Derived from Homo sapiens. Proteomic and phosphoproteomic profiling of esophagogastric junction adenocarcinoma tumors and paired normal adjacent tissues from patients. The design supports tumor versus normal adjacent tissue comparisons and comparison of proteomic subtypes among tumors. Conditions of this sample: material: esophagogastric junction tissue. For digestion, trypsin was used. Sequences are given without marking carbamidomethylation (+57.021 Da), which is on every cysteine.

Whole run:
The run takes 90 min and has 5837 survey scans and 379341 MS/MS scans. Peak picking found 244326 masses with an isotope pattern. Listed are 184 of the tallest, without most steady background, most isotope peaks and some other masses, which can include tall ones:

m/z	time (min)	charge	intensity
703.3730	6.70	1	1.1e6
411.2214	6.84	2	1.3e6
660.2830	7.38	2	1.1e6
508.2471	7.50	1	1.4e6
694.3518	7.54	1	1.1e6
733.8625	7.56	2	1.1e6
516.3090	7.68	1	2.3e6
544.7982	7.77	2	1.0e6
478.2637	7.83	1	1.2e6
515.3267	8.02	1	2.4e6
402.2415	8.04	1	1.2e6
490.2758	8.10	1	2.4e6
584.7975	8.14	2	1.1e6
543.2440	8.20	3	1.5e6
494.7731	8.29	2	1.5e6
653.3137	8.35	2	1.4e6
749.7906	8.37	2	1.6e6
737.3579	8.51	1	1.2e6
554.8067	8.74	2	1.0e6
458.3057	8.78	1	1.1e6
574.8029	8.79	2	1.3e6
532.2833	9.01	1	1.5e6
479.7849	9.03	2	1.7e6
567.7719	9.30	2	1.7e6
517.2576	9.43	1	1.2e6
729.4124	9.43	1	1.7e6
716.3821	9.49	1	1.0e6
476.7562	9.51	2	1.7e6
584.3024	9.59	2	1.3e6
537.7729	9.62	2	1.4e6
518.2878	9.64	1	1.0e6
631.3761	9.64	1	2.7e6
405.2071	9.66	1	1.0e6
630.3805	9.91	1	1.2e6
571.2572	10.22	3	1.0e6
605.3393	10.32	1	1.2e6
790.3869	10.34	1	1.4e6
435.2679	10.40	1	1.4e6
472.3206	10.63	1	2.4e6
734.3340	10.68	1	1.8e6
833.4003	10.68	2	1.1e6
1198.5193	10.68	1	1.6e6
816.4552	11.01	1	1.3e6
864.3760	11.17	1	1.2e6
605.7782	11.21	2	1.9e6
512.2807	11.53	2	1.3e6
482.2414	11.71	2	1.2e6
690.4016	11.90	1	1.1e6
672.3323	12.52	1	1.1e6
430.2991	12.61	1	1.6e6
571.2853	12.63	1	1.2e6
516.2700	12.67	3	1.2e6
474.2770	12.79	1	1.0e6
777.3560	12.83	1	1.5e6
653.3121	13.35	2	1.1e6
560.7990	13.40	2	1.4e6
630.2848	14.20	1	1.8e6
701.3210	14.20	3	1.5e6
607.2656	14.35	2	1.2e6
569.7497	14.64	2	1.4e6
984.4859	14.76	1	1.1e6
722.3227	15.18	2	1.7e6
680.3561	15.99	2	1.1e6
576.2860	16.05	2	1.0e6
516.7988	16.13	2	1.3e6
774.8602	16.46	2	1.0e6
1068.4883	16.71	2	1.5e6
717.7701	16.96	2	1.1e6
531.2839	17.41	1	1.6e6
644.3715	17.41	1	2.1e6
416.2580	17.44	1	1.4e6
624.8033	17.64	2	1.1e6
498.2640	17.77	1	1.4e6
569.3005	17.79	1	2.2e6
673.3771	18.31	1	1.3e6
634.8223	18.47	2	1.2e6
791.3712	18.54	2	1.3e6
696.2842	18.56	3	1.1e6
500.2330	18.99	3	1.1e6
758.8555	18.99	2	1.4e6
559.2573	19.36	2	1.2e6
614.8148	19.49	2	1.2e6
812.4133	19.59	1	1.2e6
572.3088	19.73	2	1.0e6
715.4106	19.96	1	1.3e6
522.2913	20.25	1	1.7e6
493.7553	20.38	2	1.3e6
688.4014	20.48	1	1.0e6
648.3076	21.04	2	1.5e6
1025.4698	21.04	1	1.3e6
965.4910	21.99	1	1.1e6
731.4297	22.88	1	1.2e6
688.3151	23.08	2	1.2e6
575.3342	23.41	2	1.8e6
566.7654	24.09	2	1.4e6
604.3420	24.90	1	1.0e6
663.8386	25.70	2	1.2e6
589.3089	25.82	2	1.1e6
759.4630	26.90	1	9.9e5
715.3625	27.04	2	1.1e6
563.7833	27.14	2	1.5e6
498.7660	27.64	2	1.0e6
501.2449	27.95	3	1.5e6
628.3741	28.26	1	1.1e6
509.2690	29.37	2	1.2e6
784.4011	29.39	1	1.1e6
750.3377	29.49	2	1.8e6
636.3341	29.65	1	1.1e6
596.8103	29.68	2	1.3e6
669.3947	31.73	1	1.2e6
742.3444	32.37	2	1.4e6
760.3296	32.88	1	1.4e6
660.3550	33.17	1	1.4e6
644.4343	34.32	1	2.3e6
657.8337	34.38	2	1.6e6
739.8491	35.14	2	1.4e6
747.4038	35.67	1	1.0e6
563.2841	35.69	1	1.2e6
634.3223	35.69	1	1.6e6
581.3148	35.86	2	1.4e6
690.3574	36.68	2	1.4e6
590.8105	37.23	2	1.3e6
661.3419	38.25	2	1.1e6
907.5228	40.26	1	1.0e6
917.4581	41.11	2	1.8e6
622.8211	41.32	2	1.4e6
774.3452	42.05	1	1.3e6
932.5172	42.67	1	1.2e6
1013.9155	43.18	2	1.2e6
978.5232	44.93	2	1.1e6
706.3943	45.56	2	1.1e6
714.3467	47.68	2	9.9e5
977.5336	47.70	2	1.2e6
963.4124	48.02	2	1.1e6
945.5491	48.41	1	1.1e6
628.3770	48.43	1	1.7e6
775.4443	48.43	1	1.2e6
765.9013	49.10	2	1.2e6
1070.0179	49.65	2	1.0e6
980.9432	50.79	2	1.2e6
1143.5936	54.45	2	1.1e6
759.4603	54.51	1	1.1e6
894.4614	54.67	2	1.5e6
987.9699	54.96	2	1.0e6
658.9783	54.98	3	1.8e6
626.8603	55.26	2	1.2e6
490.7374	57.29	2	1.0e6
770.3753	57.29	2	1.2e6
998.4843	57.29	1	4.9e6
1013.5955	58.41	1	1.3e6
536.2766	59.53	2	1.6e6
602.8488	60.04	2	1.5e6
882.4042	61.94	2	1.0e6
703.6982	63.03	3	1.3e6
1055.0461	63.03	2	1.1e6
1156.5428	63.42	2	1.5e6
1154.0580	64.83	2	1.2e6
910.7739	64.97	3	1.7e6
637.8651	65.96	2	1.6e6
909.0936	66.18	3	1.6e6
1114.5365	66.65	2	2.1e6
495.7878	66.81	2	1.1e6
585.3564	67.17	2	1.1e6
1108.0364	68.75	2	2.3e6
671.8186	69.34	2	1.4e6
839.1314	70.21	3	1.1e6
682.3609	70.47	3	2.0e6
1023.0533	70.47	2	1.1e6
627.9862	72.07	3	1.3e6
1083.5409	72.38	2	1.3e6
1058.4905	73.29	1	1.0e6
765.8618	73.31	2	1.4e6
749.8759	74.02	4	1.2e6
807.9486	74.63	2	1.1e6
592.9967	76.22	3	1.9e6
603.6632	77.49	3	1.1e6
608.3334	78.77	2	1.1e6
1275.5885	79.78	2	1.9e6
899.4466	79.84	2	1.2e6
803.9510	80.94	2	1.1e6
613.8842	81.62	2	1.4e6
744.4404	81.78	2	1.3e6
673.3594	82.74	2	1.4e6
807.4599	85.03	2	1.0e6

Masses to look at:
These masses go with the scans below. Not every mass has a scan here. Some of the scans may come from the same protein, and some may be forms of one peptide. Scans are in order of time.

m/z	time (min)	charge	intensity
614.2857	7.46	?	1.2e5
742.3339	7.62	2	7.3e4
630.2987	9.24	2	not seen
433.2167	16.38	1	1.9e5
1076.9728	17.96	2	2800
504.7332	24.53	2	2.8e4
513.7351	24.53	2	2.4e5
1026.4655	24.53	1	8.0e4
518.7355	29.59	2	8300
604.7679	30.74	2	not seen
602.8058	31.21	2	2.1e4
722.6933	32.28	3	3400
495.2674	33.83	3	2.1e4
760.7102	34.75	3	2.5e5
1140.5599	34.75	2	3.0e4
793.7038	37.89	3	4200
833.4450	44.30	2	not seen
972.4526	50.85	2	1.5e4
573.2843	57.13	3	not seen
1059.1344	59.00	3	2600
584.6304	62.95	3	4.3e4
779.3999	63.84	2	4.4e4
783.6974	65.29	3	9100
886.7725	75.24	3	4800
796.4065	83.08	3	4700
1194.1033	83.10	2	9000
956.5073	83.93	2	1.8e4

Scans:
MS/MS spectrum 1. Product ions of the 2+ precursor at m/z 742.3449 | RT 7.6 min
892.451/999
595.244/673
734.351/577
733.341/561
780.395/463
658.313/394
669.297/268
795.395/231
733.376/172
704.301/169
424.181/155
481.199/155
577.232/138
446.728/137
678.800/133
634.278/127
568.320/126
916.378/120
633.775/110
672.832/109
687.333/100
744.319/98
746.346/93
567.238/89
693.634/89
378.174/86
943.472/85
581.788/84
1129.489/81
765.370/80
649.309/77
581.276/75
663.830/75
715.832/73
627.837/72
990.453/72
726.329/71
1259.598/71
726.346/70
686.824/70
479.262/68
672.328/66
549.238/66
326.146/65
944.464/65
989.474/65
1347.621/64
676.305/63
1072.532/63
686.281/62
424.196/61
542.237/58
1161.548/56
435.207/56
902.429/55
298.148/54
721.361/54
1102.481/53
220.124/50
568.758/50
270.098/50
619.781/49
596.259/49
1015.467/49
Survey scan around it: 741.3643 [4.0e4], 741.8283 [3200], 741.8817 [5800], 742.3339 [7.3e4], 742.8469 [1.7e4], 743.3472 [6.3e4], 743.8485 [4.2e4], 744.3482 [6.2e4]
Matched peaks: 568.320 y5, 633.775 b11^2, 634.278 b11^2 isotope, 669.297 b12^2, 676.305 a6, 686.281 b6-18, 704.301 b6, 733.341 precursor-18^2, 780.395 y7, 916.378 b8, 943.472 y8, 1129.489 b10, 1259.598 y11
Best hit: HSSTQYPDVNHAK 99%

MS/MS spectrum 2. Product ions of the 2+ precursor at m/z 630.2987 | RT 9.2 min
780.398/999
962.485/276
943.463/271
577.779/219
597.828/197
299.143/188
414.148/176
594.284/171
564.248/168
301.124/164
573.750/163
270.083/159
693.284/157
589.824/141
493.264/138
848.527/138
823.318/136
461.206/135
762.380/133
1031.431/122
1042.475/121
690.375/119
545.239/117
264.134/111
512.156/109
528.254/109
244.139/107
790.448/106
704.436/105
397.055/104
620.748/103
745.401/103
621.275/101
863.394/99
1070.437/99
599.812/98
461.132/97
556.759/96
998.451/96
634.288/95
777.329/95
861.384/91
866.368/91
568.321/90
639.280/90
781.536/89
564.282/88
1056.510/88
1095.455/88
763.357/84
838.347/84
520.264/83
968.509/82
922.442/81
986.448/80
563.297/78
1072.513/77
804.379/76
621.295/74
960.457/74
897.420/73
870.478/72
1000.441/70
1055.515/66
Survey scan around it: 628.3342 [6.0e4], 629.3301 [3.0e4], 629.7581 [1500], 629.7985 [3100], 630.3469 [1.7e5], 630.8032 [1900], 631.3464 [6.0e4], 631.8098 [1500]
Compared with scan 1, the neutral mass is about 224.09 Da lighter. Recurring here: that scan's y5, y7 and y8.
Matched peaks: 568.321 y5, 577.779 y10-18^2, 621.295 precursor-18^2, 762.380 y7-18, 780.398 y7, 943.463 y8, 1042.475 b9
Best hit: STQYPDVNHAK 70%; none of these 30%

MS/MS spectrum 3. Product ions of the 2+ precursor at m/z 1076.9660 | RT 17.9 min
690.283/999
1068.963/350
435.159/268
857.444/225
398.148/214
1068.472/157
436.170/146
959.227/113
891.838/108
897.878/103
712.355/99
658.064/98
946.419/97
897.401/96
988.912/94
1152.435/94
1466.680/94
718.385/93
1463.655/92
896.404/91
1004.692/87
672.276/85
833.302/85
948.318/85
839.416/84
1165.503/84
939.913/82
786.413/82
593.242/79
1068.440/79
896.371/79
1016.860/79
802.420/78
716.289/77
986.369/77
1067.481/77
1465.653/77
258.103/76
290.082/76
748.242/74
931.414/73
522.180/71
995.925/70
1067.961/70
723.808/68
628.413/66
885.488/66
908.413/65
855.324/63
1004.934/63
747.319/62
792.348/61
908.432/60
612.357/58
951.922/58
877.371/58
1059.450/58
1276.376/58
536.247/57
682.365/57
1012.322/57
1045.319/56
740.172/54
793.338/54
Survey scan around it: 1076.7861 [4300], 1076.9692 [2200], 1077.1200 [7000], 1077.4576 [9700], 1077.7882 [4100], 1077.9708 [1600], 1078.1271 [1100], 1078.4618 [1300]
Matched peaks: 435.159 y3, 593.242 y5, 672.276 y6-18, 690.283 y6, 723.808 b14-17^2, 786.413 b7, 857.444 b8, 896.371 y17^2, 931.414 b18-17^2, 939.913 b18^2, 1067.961 precursor-18^2, 1068.472 precursor-17^2, 1152.435 y10, 1463.655 b14
Best hit: YVVVSHTAGSSCNTPASCQQ 90%

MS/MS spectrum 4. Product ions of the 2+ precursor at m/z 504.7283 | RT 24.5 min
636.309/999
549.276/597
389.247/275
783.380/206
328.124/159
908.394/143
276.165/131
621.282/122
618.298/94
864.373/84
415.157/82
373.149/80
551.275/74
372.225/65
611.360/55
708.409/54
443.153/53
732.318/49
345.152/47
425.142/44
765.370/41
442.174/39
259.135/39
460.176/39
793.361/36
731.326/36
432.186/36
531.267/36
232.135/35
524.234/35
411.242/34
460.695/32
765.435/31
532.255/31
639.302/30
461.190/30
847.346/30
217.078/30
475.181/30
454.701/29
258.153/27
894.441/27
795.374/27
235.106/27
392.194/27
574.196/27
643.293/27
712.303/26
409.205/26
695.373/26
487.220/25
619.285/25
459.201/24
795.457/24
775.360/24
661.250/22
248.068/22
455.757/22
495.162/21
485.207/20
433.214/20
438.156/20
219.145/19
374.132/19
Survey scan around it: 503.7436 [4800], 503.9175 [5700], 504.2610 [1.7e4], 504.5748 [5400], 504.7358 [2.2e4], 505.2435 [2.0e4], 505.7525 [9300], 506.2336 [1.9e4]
Matched peaks: 235.106 internal FS, 248.068 internal SC, 258.153 y2-18, 259.135 y2-17, 276.165 y2, 345.152 a3, 372.225 y3-17, 373.149 b3, 389.247 y3, 392.194 y6^2, 432.186 a4, 442.174 b4-18, 443.153 b4-17, 460.176 b4, 531.267 y4-18, 532.255 y4-17, 549.276 y4, 618.298 y5-18, 619.285 y5-17, 636.309 y5, 765.370 y6-18, 783.380 y6
Best hit: [Glu->pyro-Glu]-ENFSCLTR 75%; none of these 25%

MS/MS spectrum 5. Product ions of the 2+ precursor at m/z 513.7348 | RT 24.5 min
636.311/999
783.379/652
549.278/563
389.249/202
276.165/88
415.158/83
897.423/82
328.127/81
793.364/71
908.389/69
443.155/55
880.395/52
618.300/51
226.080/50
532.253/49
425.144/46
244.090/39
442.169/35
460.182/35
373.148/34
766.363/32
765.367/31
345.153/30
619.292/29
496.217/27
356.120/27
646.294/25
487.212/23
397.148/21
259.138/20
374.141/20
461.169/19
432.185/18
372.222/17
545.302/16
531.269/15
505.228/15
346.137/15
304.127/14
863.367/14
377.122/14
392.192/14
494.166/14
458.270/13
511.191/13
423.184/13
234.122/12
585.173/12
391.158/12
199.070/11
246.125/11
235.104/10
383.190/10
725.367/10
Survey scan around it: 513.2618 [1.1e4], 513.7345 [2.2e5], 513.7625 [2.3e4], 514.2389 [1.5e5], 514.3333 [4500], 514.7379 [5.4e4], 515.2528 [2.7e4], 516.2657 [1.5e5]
Matched peaks: 226.080 b2-18, 235.104 internal FS, 244.090 b2, 259.138 y2-17, 276.165 y2, 372.222 y3-17, 373.148 b3-18, 383.190 y6-18^2, 389.249 y3, 391.158 b3, 392.192 y6^2, 460.182 b4-18, 461.169 b4-17, 505.228 precursor-17^2, 531.269 y4-18, 532.253 y4-17, 549.278 y4, 618.300 y5-18, 619.292 y5-17, 636.311 y5, 765.367 y6-18, 783.379 y6, 880.395 y7-17, 897.423 y7
Best hit: ENFSCLTR 99%

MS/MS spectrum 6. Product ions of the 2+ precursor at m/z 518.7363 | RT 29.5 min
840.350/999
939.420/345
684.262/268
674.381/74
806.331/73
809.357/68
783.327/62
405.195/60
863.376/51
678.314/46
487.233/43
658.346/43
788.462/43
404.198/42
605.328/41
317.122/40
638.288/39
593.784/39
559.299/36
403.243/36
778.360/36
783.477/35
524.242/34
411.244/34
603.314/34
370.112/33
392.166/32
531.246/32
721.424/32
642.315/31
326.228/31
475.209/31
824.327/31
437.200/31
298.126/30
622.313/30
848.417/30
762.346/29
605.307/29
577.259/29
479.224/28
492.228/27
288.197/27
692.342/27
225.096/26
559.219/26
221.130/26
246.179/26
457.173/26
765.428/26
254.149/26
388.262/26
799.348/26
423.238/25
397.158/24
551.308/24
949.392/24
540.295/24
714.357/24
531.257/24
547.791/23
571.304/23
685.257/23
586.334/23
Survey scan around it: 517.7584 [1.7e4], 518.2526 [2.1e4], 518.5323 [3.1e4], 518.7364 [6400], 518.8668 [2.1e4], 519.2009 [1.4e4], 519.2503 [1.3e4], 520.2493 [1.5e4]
Matched peaks: 254.149 b3, 392.166 y6^2, 437.200 y3, 684.262 y5, 783.327 y6, 840.350 y7, 939.420 y8
Best hit: PVGVCSMMR 99%

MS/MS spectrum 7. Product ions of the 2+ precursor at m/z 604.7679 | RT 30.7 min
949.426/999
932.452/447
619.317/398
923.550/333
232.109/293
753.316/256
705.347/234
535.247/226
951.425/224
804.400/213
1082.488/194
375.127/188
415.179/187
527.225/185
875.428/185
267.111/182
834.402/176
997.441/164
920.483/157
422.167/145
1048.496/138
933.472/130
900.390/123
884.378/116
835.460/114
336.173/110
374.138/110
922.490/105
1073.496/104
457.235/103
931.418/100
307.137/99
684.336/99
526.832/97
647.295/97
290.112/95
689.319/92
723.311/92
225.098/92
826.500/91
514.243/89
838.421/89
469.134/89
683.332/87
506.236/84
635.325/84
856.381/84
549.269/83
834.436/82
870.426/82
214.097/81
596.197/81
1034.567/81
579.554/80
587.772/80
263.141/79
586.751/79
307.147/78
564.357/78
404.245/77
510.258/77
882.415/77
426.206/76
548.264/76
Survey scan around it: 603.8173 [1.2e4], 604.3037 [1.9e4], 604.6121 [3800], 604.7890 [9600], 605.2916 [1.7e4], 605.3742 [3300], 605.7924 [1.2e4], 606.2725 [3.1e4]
Matched peaks: 232.109 a2, 290.112 y2-17, 307.147 y2, 375.127 b3, 415.179 internal DEGL, 422.167 y3, 535.247 y4, 705.347 y6, 834.402 y7, 884.378 b8-18, 931.418 y8-18, 949.426 y8, 1048.496 y9
Best hit: CVDEGLLDCK 99%
Probably mixed in: HEM[Oxidation]LPEFYK [z=2] - 527.225 b4, 683.332 y5, 753.316 b6, 900.390 b7

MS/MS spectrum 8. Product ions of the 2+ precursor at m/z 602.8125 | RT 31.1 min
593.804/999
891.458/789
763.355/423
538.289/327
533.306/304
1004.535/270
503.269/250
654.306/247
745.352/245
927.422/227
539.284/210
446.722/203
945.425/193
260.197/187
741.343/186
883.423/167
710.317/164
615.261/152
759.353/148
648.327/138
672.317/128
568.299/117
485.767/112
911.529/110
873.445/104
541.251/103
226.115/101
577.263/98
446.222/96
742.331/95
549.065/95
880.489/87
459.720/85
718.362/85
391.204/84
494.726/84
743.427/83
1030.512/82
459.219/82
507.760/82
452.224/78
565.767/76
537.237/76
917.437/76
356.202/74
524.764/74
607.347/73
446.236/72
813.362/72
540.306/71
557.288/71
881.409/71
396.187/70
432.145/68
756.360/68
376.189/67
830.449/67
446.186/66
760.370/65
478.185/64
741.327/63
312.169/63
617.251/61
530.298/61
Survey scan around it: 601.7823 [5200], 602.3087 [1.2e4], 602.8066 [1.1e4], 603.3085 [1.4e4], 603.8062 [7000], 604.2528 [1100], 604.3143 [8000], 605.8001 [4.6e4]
Matched peaks: 260.197 y2, 446.186 internal KDDS, 446.236 y7^2, 533.306 y4, 538.289 y9^2, 539.284 b5-18, 557.288 b5, 593.804 precursor-18^2, 648.327 y5, 654.306 b6-18, 672.317 b6, 741.343 b7-18, 742.331 b7-17, 745.352 y6-18, 759.353 b7, 763.355 y6, 873.445 y7-18, 891.458 y7, 917.437 a8, 927.422 b8-18, 945.425 b8, 1004.535 y8
Best hit: EALKDDSWLK 99%

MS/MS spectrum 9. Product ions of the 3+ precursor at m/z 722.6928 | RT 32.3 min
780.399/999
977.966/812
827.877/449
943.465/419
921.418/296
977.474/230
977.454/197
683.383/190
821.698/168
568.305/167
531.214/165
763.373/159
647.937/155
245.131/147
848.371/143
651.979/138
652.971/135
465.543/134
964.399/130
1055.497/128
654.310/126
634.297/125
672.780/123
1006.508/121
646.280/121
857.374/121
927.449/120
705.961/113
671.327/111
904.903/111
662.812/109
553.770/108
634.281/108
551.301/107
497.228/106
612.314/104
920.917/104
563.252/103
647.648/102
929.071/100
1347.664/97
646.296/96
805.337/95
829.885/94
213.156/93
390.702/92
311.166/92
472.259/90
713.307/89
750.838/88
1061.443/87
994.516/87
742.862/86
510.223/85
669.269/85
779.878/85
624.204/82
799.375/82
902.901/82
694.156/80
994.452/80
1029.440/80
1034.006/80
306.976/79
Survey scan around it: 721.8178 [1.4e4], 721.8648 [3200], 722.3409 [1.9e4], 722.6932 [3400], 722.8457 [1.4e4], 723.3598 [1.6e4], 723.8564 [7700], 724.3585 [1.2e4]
Matched peaks: 213.156 b2, 390.702 y7^2, 551.301 y5-17, 612.314 b11^2, 634.297 internal PDVNHA, 651.979 y17^3, 683.383 b6, 763.373 y7-17, 780.399 y7, 799.375 y14^2, 827.877 y15^2, 920.917 y16^2, 943.465 y8, 977.474 y17^2, 994.516 b9, 1034.006 y18^2
Best hit: VIIWGNHSSTQYPDVNHAK 99%

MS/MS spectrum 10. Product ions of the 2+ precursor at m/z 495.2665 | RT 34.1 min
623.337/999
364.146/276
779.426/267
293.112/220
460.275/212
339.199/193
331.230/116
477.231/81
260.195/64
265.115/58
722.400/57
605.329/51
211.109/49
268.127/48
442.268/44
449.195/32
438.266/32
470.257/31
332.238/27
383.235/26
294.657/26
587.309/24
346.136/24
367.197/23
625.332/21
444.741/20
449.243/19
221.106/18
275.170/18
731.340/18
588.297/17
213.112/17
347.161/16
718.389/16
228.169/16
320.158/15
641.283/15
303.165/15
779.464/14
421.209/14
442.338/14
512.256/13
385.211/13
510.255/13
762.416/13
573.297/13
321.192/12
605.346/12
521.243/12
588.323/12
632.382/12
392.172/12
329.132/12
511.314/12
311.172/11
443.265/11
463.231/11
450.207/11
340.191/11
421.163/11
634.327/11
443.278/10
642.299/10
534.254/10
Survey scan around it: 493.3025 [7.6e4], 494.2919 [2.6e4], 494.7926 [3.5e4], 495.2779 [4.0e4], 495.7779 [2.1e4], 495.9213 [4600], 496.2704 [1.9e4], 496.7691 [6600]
Matched peaks: 211.109 b2, 260.195 y2, 265.115 internal YE-28, 268.127 b3, 293.112 internal YE, 303.165 y5-18^2, 320.158 internal GVY, 331.230 y3, 339.199 a4, 346.136 internal YEA-18, 364.146 internal YEA, 367.197 b4, 442.268 y4-18, 460.275 y4, 477.231 internal YEAL, 512.256 b5-18, 605.329 y5-18, 623.337 y5, 641.283 b6-18, 722.400 y6, 762.416 y7-17, 779.426 y7
Best hit: [Glu->pyro-Glu]-EVGVYEALK 75%; none of these 25%

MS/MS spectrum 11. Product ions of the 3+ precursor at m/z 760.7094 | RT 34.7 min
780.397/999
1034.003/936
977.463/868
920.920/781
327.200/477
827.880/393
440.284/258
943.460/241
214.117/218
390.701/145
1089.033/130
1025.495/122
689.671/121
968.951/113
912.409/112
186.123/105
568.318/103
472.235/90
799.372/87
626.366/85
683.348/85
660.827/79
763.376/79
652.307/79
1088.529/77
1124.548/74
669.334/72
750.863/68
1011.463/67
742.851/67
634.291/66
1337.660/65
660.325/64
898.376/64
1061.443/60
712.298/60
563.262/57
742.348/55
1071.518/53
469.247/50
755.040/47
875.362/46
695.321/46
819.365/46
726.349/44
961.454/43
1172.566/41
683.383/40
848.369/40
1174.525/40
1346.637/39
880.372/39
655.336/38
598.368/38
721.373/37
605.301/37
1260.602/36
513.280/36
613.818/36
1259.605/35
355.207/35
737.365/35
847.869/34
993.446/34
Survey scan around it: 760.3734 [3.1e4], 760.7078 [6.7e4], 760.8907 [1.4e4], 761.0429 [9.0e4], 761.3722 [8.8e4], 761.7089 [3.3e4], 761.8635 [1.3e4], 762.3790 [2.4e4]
Relative to scan 9, the neutral mass is about 114.05 Da heavier. Shared peaks include that scan's y7, y7^2, y8, y14^2, y15^2, y16^2, y17^2 and y18^2. Moved by the same mass, divided by the ion's charge: scan 9's b2 to 327.200 (b3 here), b11^2 to 669.334 (b12^2 here).
Matched peaks: 186.123 a2, 214.117 b2, 327.200 b3, 355.207 y3, 390.701 y7^2, 440.284 b4, 469.247 y4, 472.235 y8^2, 568.318 y5, 598.368 a5, 605.301 b11^2, 626.366 b5, 634.291 internal PDVNHA, 660.325 b12-18^2, 660.827 b12-17^2, 669.334 b12^2, 683.348 y6, 683.383 b6, 689.671 y18^3, 742.348 y13^2, 742.851 y13^2 isotope, 750.863 b13^2, 755.040 precursor-17^3, 763.376 y7-17, 780.397 y7, 799.372 y14^2, 819.365 y15-17^2, 827.880 y15^2, 912.409 y16-17^2, 920.920 y16^2, 943.460 y8, 968.951 y17-17^2, 977.463 y17^2, 1025.495 y18-17^2, 1034.003 y18^2, 1071.518 y9, 1172.566 y10, 1259.605 y11, 1260.602 y11 isotope, 1337.660 b12, 1346.637 y12
Best hit: NVIIWGNHSSTQYPDVNHAK 99%

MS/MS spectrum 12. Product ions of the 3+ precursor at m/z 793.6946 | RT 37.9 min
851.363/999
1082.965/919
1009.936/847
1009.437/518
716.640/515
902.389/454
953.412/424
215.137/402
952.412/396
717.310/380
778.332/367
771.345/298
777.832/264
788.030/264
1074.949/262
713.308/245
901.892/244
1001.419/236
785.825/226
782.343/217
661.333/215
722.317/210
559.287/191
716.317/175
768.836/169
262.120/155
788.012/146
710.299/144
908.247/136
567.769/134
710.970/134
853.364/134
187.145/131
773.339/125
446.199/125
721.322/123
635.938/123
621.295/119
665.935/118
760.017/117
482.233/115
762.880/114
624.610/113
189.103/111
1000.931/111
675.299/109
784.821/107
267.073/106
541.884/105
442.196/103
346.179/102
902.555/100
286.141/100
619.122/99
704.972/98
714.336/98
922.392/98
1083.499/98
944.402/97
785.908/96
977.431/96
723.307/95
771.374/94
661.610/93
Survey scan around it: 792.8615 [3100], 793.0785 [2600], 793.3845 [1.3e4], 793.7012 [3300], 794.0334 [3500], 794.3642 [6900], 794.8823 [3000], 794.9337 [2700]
Matched peaks: 187.145 a2, 215.137 b2, 446.199 y7-17^2, 559.287 b5-18, 713.308 y12^2, 722.317 y18^3, 768.836 y13-18^2, 771.345 y6, 777.832 y13^2, 778.332 y13^2 isotope, 788.012 precursor-17^3, 851.363 y14^2, 901.892 y15^2, 902.389 y15^2 isotope, 952.412 y16^2, 977.431 y8-18, 1000.931 y17-17^2, 1009.437 y17^2, 1009.936 y17^2 isotope, 1082.965 y18^2
Best hit: TLFNTTFETEEASHHEACVR 90%

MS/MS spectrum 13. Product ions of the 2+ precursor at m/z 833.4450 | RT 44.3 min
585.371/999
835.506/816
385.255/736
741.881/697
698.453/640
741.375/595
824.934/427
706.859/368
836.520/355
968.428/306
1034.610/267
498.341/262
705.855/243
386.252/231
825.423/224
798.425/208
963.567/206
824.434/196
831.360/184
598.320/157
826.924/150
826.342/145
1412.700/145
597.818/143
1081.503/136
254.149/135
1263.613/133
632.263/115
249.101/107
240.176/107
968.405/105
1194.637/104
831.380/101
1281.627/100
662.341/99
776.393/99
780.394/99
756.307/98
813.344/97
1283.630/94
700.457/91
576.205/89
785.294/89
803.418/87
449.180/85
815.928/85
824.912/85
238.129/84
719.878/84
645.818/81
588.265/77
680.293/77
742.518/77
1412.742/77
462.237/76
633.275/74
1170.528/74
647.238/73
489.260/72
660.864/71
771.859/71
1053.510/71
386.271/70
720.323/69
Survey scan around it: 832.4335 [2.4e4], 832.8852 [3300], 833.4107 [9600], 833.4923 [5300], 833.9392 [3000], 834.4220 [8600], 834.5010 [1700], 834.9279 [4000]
Matched peaks: 385.255 y3, 498.341 y4, 585.371 y5, 597.818 y10^2, 598.320 y10^2 isotope, 632.263 b6, 662.341 y11^2, 698.453 y6, 705.855 y12^2, 741.375 y13^2, 741.881 y13^2 isotope, 813.344 b8-18, 824.434 precursor-18^2, 824.934 precursor-17^2, 831.360 b8, 835.506 y7, 963.567 y8, 968.428 b9, 1034.610 y9, 1053.510 a10, 1081.503 b10, 1194.637 y10, 1263.613 b12-18, 1281.627 b12
Best hit: ALASECAQHLSLPLR 99%

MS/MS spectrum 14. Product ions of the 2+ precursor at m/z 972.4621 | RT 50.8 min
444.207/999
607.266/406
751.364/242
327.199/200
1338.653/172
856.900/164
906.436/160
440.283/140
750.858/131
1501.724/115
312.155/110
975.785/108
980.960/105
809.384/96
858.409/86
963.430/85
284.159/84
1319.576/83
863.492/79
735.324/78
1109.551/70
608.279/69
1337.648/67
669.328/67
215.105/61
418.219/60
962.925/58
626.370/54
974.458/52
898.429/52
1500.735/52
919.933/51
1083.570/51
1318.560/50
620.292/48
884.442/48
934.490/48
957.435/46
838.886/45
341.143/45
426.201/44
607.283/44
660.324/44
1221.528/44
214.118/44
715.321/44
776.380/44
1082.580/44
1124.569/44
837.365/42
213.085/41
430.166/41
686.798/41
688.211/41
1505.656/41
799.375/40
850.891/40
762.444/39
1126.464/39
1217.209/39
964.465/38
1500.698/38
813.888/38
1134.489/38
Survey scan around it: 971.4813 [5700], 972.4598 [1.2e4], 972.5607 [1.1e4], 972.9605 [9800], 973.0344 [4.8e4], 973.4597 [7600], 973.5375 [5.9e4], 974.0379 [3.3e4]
Against scan 11, the neutral mass is about 336.20 Da lighter. Shared peaks include scan 11's b2, b3, b4, b5, b12, b12^2 and b13^2. Moved by the same mass: that scan's y7 to 444.207 (y4 here), y8 to 607.266 (y5 here), y9 to 735.324 (y6 here).
Matched peaks: 213.085 internal PD, 214.118 b2, 215.105 y2-17, 312.155 internal PDV, 327.199 b3, 426.201 y4-18, 440.283 b4, 444.207 y4, 607.266 y5, 626.370 b5, 660.324 b12-18^2, 669.328 b12^2, 735.324 y6, 750.858 b13^2, 799.375 b14^2, 809.384 y14^2, 856.900 b15^2, 906.436 b16^2, 934.490 b8, 1318.560 y12, 1337.648 b12, 1500.735 b13
Best hit: NVIIWGNHSSTQYPDVN 99%

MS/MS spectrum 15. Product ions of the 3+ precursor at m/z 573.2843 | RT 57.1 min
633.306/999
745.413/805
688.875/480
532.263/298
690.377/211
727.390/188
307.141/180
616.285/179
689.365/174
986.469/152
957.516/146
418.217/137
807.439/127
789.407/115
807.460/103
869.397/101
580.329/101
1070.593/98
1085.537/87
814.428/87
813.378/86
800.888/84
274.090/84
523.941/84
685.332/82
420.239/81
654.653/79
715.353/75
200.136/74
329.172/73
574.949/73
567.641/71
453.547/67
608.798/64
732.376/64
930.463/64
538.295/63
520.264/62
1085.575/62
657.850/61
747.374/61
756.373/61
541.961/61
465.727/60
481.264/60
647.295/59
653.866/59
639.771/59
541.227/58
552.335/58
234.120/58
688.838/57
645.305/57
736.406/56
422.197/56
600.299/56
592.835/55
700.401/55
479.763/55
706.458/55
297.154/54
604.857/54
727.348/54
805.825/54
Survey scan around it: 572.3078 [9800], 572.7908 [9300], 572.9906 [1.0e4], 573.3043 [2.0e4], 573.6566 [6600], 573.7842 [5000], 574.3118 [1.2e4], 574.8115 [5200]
Matched peaks: 418.217 y3, 481.264 b4, 532.263 y4, 552.335 a5, 580.329 b5, 616.285 y5-17, 633.306 y5, 715.353 y6-17, 727.390 b6, 732.376 y6, 789.407 y7, 800.888 y14-18^2, 814.428 b7, 986.469 b9, 1085.537 b10
Best hit: VMIHVFSDGVTNWGR 99%

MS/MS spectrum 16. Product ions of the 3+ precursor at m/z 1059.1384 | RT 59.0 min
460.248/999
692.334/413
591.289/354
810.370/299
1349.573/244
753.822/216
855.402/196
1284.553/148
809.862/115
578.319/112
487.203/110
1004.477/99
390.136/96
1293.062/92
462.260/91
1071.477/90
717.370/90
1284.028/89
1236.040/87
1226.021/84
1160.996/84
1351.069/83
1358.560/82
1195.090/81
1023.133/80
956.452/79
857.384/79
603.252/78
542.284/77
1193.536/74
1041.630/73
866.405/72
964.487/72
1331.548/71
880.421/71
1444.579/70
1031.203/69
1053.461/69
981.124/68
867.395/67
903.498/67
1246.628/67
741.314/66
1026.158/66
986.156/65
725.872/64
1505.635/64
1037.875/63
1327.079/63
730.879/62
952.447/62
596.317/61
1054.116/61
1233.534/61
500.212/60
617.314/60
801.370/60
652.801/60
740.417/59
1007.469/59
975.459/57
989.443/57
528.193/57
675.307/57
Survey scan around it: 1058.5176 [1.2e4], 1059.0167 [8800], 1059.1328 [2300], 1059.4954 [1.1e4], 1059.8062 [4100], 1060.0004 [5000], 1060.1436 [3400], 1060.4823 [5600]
Matched peaks: 460.248 y4, 487.203 internal IDEE, 591.289 y5, 675.307 y6-17, 692.334 y6, 809.862 b15^2, 855.402 y7, 866.405 b16^2, 956.452 y8, 1053.461 precursor-17^3, 1071.477 y9, 1160.996 b21^2, 1233.534 b22-18^2, 1284.028 b23-18^2, 1293.062 b23^2, 1331.548 y23-18^2, 1349.573 b24-18^2, 1358.560 b24^2, 1444.579 y12, 1505.635 b14
Best hit: THAVSVSETDDYAEIIDEEDTYTMPSTR 90%

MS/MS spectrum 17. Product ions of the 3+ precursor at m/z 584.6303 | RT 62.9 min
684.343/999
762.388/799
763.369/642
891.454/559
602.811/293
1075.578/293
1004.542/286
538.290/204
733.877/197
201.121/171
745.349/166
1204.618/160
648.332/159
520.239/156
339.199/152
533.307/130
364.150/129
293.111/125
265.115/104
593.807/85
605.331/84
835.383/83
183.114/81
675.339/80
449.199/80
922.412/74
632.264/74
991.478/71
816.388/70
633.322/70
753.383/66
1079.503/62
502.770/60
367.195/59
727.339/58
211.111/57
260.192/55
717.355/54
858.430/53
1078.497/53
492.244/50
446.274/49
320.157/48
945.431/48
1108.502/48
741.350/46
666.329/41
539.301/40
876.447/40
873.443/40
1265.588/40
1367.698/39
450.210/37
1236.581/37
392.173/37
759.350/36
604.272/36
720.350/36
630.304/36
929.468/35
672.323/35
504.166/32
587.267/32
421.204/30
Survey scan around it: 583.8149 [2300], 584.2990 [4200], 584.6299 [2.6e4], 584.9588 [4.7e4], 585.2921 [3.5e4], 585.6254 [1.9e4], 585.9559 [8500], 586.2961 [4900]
Compared with scan 8, the neutral mass is about 547.26 Da heavier. Shared peaks include that scan's y2, y4, y5, y7, y8 and y9^2.
Matched peaks: 201.121 a2, 260.192 y2, 265.115 internal YE-28, 293.111 internal YE, 320.157 internal GVY, 364.150 internal YEA, 367.195 b4-18, 446.274 y3, 449.199 internal GVYE, 502.770 y8^2, 533.307 y4, 538.290 y9^2, 593.807 y10-18^2, 602.811 y10^2, 648.332 y5, 675.339 y11-18^2, 684.343 y11^2, 733.877 y12^2, 745.349 y6-18, 753.383 y13-18^2, 762.388 y13^2, 873.443 y7-18, 876.447 precursor^2, 891.454 y7, 1004.542 y8, 1075.578 y9, 1204.618 y10
Best hit: EVGVYEALKDDSWLK 99%

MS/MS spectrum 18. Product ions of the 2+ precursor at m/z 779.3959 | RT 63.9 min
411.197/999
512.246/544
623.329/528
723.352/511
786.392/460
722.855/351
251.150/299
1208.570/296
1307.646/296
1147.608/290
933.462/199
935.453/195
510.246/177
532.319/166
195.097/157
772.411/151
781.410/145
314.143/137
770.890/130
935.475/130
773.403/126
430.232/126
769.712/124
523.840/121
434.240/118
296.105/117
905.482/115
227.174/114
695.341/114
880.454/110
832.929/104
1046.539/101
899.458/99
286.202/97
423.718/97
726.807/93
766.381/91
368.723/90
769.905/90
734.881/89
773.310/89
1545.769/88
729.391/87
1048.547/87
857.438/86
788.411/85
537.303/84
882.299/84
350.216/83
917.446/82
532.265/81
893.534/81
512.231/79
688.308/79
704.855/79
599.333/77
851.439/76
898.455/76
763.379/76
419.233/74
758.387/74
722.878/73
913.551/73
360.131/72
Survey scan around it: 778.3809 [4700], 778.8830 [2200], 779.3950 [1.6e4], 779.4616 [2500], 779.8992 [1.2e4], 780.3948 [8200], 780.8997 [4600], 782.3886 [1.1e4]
Matched peaks: 251.150 b2, 314.143 y3, 350.216 b3, 411.197 y4, 510.246 b4, 512.246 y5, 537.303 internal LYFI, 623.329 b5, 722.855 y12^2, 723.352 y12^2 isotope, 770.890 precursor-17^2, 772.411 y7, 786.392 b6, 917.446 y8-18, 933.462 b7, 935.453 y8, 1046.539 b8, 1048.547 y9, 1147.608 b9, 1208.570 y10, 1307.646 y11
Best hit: IHVCLYFITPTGH 99%

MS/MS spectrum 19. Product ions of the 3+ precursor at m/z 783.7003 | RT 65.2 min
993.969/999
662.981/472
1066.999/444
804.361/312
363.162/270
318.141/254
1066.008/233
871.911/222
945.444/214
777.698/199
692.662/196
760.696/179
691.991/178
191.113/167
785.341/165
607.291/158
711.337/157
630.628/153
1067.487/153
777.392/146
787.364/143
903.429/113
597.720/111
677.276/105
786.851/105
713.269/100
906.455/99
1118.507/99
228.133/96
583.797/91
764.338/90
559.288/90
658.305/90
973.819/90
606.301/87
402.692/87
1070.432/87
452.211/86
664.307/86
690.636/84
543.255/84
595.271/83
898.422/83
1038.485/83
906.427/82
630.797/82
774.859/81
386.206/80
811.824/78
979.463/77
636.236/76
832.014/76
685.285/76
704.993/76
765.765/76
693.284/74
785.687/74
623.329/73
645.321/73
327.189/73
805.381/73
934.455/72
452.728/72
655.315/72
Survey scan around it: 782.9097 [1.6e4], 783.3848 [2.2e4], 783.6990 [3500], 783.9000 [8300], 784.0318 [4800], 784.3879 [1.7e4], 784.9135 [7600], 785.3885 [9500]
Matched peaks: 363.162 b4, 402.692 y6^2, 607.291 b6, 664.307 b7, 691.991 y17^3, 777.392 b8, 777.698 precursor-18^3, 786.851 y12^2, 804.361 y6, 871.911 y14^2, 903.429 y7, 906.427 b9, 934.455 b17-18^2, 945.444 y15^2, 993.969 y16^2, 1066.008 y18^2
Best hit: AFGSPFGLEEPQWVPDKECR 90%

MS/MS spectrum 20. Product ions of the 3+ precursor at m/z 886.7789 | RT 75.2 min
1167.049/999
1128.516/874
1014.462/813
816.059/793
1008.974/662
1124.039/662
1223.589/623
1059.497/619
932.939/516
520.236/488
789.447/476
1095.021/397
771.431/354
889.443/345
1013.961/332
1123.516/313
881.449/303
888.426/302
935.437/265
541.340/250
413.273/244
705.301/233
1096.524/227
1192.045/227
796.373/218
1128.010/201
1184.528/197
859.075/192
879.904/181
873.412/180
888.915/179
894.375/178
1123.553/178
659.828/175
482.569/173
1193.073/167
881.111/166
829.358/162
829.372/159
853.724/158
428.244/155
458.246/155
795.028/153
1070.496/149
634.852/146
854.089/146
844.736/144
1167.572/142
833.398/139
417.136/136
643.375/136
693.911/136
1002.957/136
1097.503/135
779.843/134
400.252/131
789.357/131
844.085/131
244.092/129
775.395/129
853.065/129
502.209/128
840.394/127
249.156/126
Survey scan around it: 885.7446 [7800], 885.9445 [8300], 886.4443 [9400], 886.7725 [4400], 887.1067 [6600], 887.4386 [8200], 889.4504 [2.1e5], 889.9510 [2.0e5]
Matched peaks: 413.273 b4, 541.340 b6, 705.301 y12^2, 771.431 b8-18, 789.447 b8, 816.059 y22^3, 829.372 y14^2, 881.111 precursor-17^3, 881.449 precursor-17^3 isotope, 894.375 y7, 935.437 y16^2, 1008.974 y17^2, 1059.497 y18^2, 1095.021 y19^2, 1123.516 y20^2, 1167.049 y21^2, 1223.589 y22^2
Best hit: VLLSGATFLVTFGNSEKPETMTCR 90%

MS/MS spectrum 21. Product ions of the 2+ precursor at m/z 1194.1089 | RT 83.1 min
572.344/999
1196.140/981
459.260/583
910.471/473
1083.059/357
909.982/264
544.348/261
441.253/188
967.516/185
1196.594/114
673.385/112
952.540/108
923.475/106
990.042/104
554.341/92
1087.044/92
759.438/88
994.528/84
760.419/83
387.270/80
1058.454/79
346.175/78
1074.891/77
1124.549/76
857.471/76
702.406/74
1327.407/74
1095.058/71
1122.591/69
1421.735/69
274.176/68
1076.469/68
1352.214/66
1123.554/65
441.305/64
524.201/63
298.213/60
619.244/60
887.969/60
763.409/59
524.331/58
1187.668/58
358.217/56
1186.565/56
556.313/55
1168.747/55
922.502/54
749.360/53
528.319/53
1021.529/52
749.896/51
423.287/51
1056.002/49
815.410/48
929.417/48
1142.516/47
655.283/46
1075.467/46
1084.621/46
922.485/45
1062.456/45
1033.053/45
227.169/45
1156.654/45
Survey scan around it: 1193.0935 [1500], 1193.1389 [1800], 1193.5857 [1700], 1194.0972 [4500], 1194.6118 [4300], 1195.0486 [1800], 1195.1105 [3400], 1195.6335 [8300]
Matched peaks: 387.270 y3, 702.406 y6, 929.417 b8-17, 1021.529 y18-17^2, 1058.454 b9-17, 1075.467 b9, 1084.621 y10-18, 1087.044 y19^2
Best hit: TINQESCIEPLAESITDVLVR 60%; none of these 40%

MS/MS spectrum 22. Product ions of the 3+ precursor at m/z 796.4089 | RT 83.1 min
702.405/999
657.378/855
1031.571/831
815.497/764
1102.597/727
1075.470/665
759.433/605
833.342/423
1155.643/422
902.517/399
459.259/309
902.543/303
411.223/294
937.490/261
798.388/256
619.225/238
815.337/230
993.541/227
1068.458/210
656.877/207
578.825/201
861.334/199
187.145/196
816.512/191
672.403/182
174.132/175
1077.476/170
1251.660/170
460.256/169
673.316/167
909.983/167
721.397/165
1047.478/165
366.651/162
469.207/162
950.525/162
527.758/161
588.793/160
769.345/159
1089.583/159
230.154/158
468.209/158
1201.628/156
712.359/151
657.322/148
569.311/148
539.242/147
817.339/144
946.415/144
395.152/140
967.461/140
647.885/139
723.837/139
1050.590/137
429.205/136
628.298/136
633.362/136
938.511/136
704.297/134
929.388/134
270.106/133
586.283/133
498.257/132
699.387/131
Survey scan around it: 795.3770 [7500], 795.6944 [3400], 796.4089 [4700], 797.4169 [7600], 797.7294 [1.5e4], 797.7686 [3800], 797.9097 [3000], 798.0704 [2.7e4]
Matched peaks: 187.145 a2, 411.223 internal EPLA, 498.257 internal PLAES, 586.283 b5, 656.877 y12^2, 673.316 b6, 702.405 y6, 721.397 y13^2, 815.337 b7-18, 815.497 y7, 833.342 b7, 902.543 y8, 929.388 b8-17, 946.415 b8, 1031.571 y9, 1047.478 a9, 1075.470 b9, 1102.597 y10
Best hit: TINQESCIEPLAESITDVLVR 99%

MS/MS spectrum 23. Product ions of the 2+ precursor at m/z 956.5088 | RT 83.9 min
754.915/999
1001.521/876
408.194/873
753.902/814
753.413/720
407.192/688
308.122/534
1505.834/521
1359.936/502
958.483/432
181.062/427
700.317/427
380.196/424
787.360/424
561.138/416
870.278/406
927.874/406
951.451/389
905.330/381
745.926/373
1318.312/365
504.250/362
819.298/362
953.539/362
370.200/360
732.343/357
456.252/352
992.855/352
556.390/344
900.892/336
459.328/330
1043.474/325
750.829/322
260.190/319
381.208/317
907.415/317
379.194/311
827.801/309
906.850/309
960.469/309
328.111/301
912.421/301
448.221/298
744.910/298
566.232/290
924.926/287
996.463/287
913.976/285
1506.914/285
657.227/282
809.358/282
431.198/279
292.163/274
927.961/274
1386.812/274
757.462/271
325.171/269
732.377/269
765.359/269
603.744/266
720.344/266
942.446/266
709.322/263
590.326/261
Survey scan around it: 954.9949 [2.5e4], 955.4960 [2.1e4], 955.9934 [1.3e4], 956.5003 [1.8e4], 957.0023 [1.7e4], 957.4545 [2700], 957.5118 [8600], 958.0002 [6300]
Matched peaks: nothing assigned
Best hit: unknown

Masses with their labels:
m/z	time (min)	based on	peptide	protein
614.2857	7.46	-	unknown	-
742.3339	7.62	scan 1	HSSTQYPDVNHAK	MDH1
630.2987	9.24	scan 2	STQYPDVNHAK (uncertain)	MDH1, if the peptide is right
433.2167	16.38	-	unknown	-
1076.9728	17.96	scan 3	YVVVSHTAGSSCNTPASCQQ	PGLYRP1
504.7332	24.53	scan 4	[Glu->pyro-Glu]-ENFSCLTR (uncertain)	MDH1, if the peptide is right
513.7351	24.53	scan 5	ENFSCLTR	MDH1
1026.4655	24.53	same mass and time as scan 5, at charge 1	ENFSCLTR	MDH1
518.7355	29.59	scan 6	PVGVCSMMR	AGMAT
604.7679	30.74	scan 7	CVDEGLLDCK	AGMAT
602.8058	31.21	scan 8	EALKDDSWLK	MDH1
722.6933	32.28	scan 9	VIIWGNHSSTQYPDVNHAK	MDH1
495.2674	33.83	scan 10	[Glu->pyro-Glu]-EVGVYEALK (uncertain)	MDH1, if the peptide is right
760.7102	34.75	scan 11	NVIIWGNHSSTQYPDVNHAK	MDH1
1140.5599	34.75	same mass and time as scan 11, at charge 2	NVIIWGNHSSTQYPDVNHAK	MDH1
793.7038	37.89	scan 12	TLFNTTFETEEASHHEACVR	SEPTIN8
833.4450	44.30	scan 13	ALASECAQHLSLPLR	PGLYRP1
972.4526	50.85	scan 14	NVIIWGNHSSTQYPDVN	MDH1
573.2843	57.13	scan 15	VMIHVFSDGVTNWGR	MCL1
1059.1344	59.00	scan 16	THAVSVSETDDYAEIIDEEDTYTMPSTR	PTK2
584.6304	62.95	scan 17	EVGVYEALKDDSWLK	MDH1
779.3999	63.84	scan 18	IHVCLYFITPTGH	SEPTIN8
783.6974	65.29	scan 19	AFGSPFGLEEPQWVPDKECR	ZFYVE21
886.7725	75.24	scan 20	VLLSGATFLVTFGNSEKPETMTCR	ZFYVE21
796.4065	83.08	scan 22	TINQESCIEPLAESITDVLVR	MCL1
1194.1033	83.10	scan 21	TINQESCIEPLAESITDVLVR (uncertain)	MCL1, if the peptide is right
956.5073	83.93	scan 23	unknown	-

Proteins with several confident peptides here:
- Scans 1, 5, 8, 9, 11, 14 and 17: 7 peptides of Malate dehydrogenase, cytoplasmic (MDH1, P40925). These scans cover residues 150-157, 180-199 and 206-220 of its 334 residues. Scans 2, 4 and 10 may belong here too.
- Scans 3 and 13: 2 peptides of Peptidoglycan recognition protein 1 (PGLYRP1, O75594). These scans cover residues 41-75 of its 196 residues.
- Scans 6 and 7: 2 peptides of Guanidino acid hydrolase, mitochondrial (AGMAT, Q9BSE5). These scans cover residues 53-61 and 208-217 of its 352 residues.
- Scans 12 and 18: 2 peptides of Septin-8 (SEPTIN8, Q92599). These scans cover residues 63-82 and 150-162 of its 483 residues.
- Scans 15 and 22: 2 peptides of Induced myeloid leukemia cell differentiation protein Mcl-1 (MCL1, Q07820). These scans cover residues 249-263 and 280-300 of its 350 residues. Scan 21 may belong here too.
- Scans 19 and 20: 2 peptides of Zinc finger FYVE domain-containing protein 21 (ZFYVE21, Q9BQ24). These scans cover residues 29-48 and 116-139 of its 234 residues.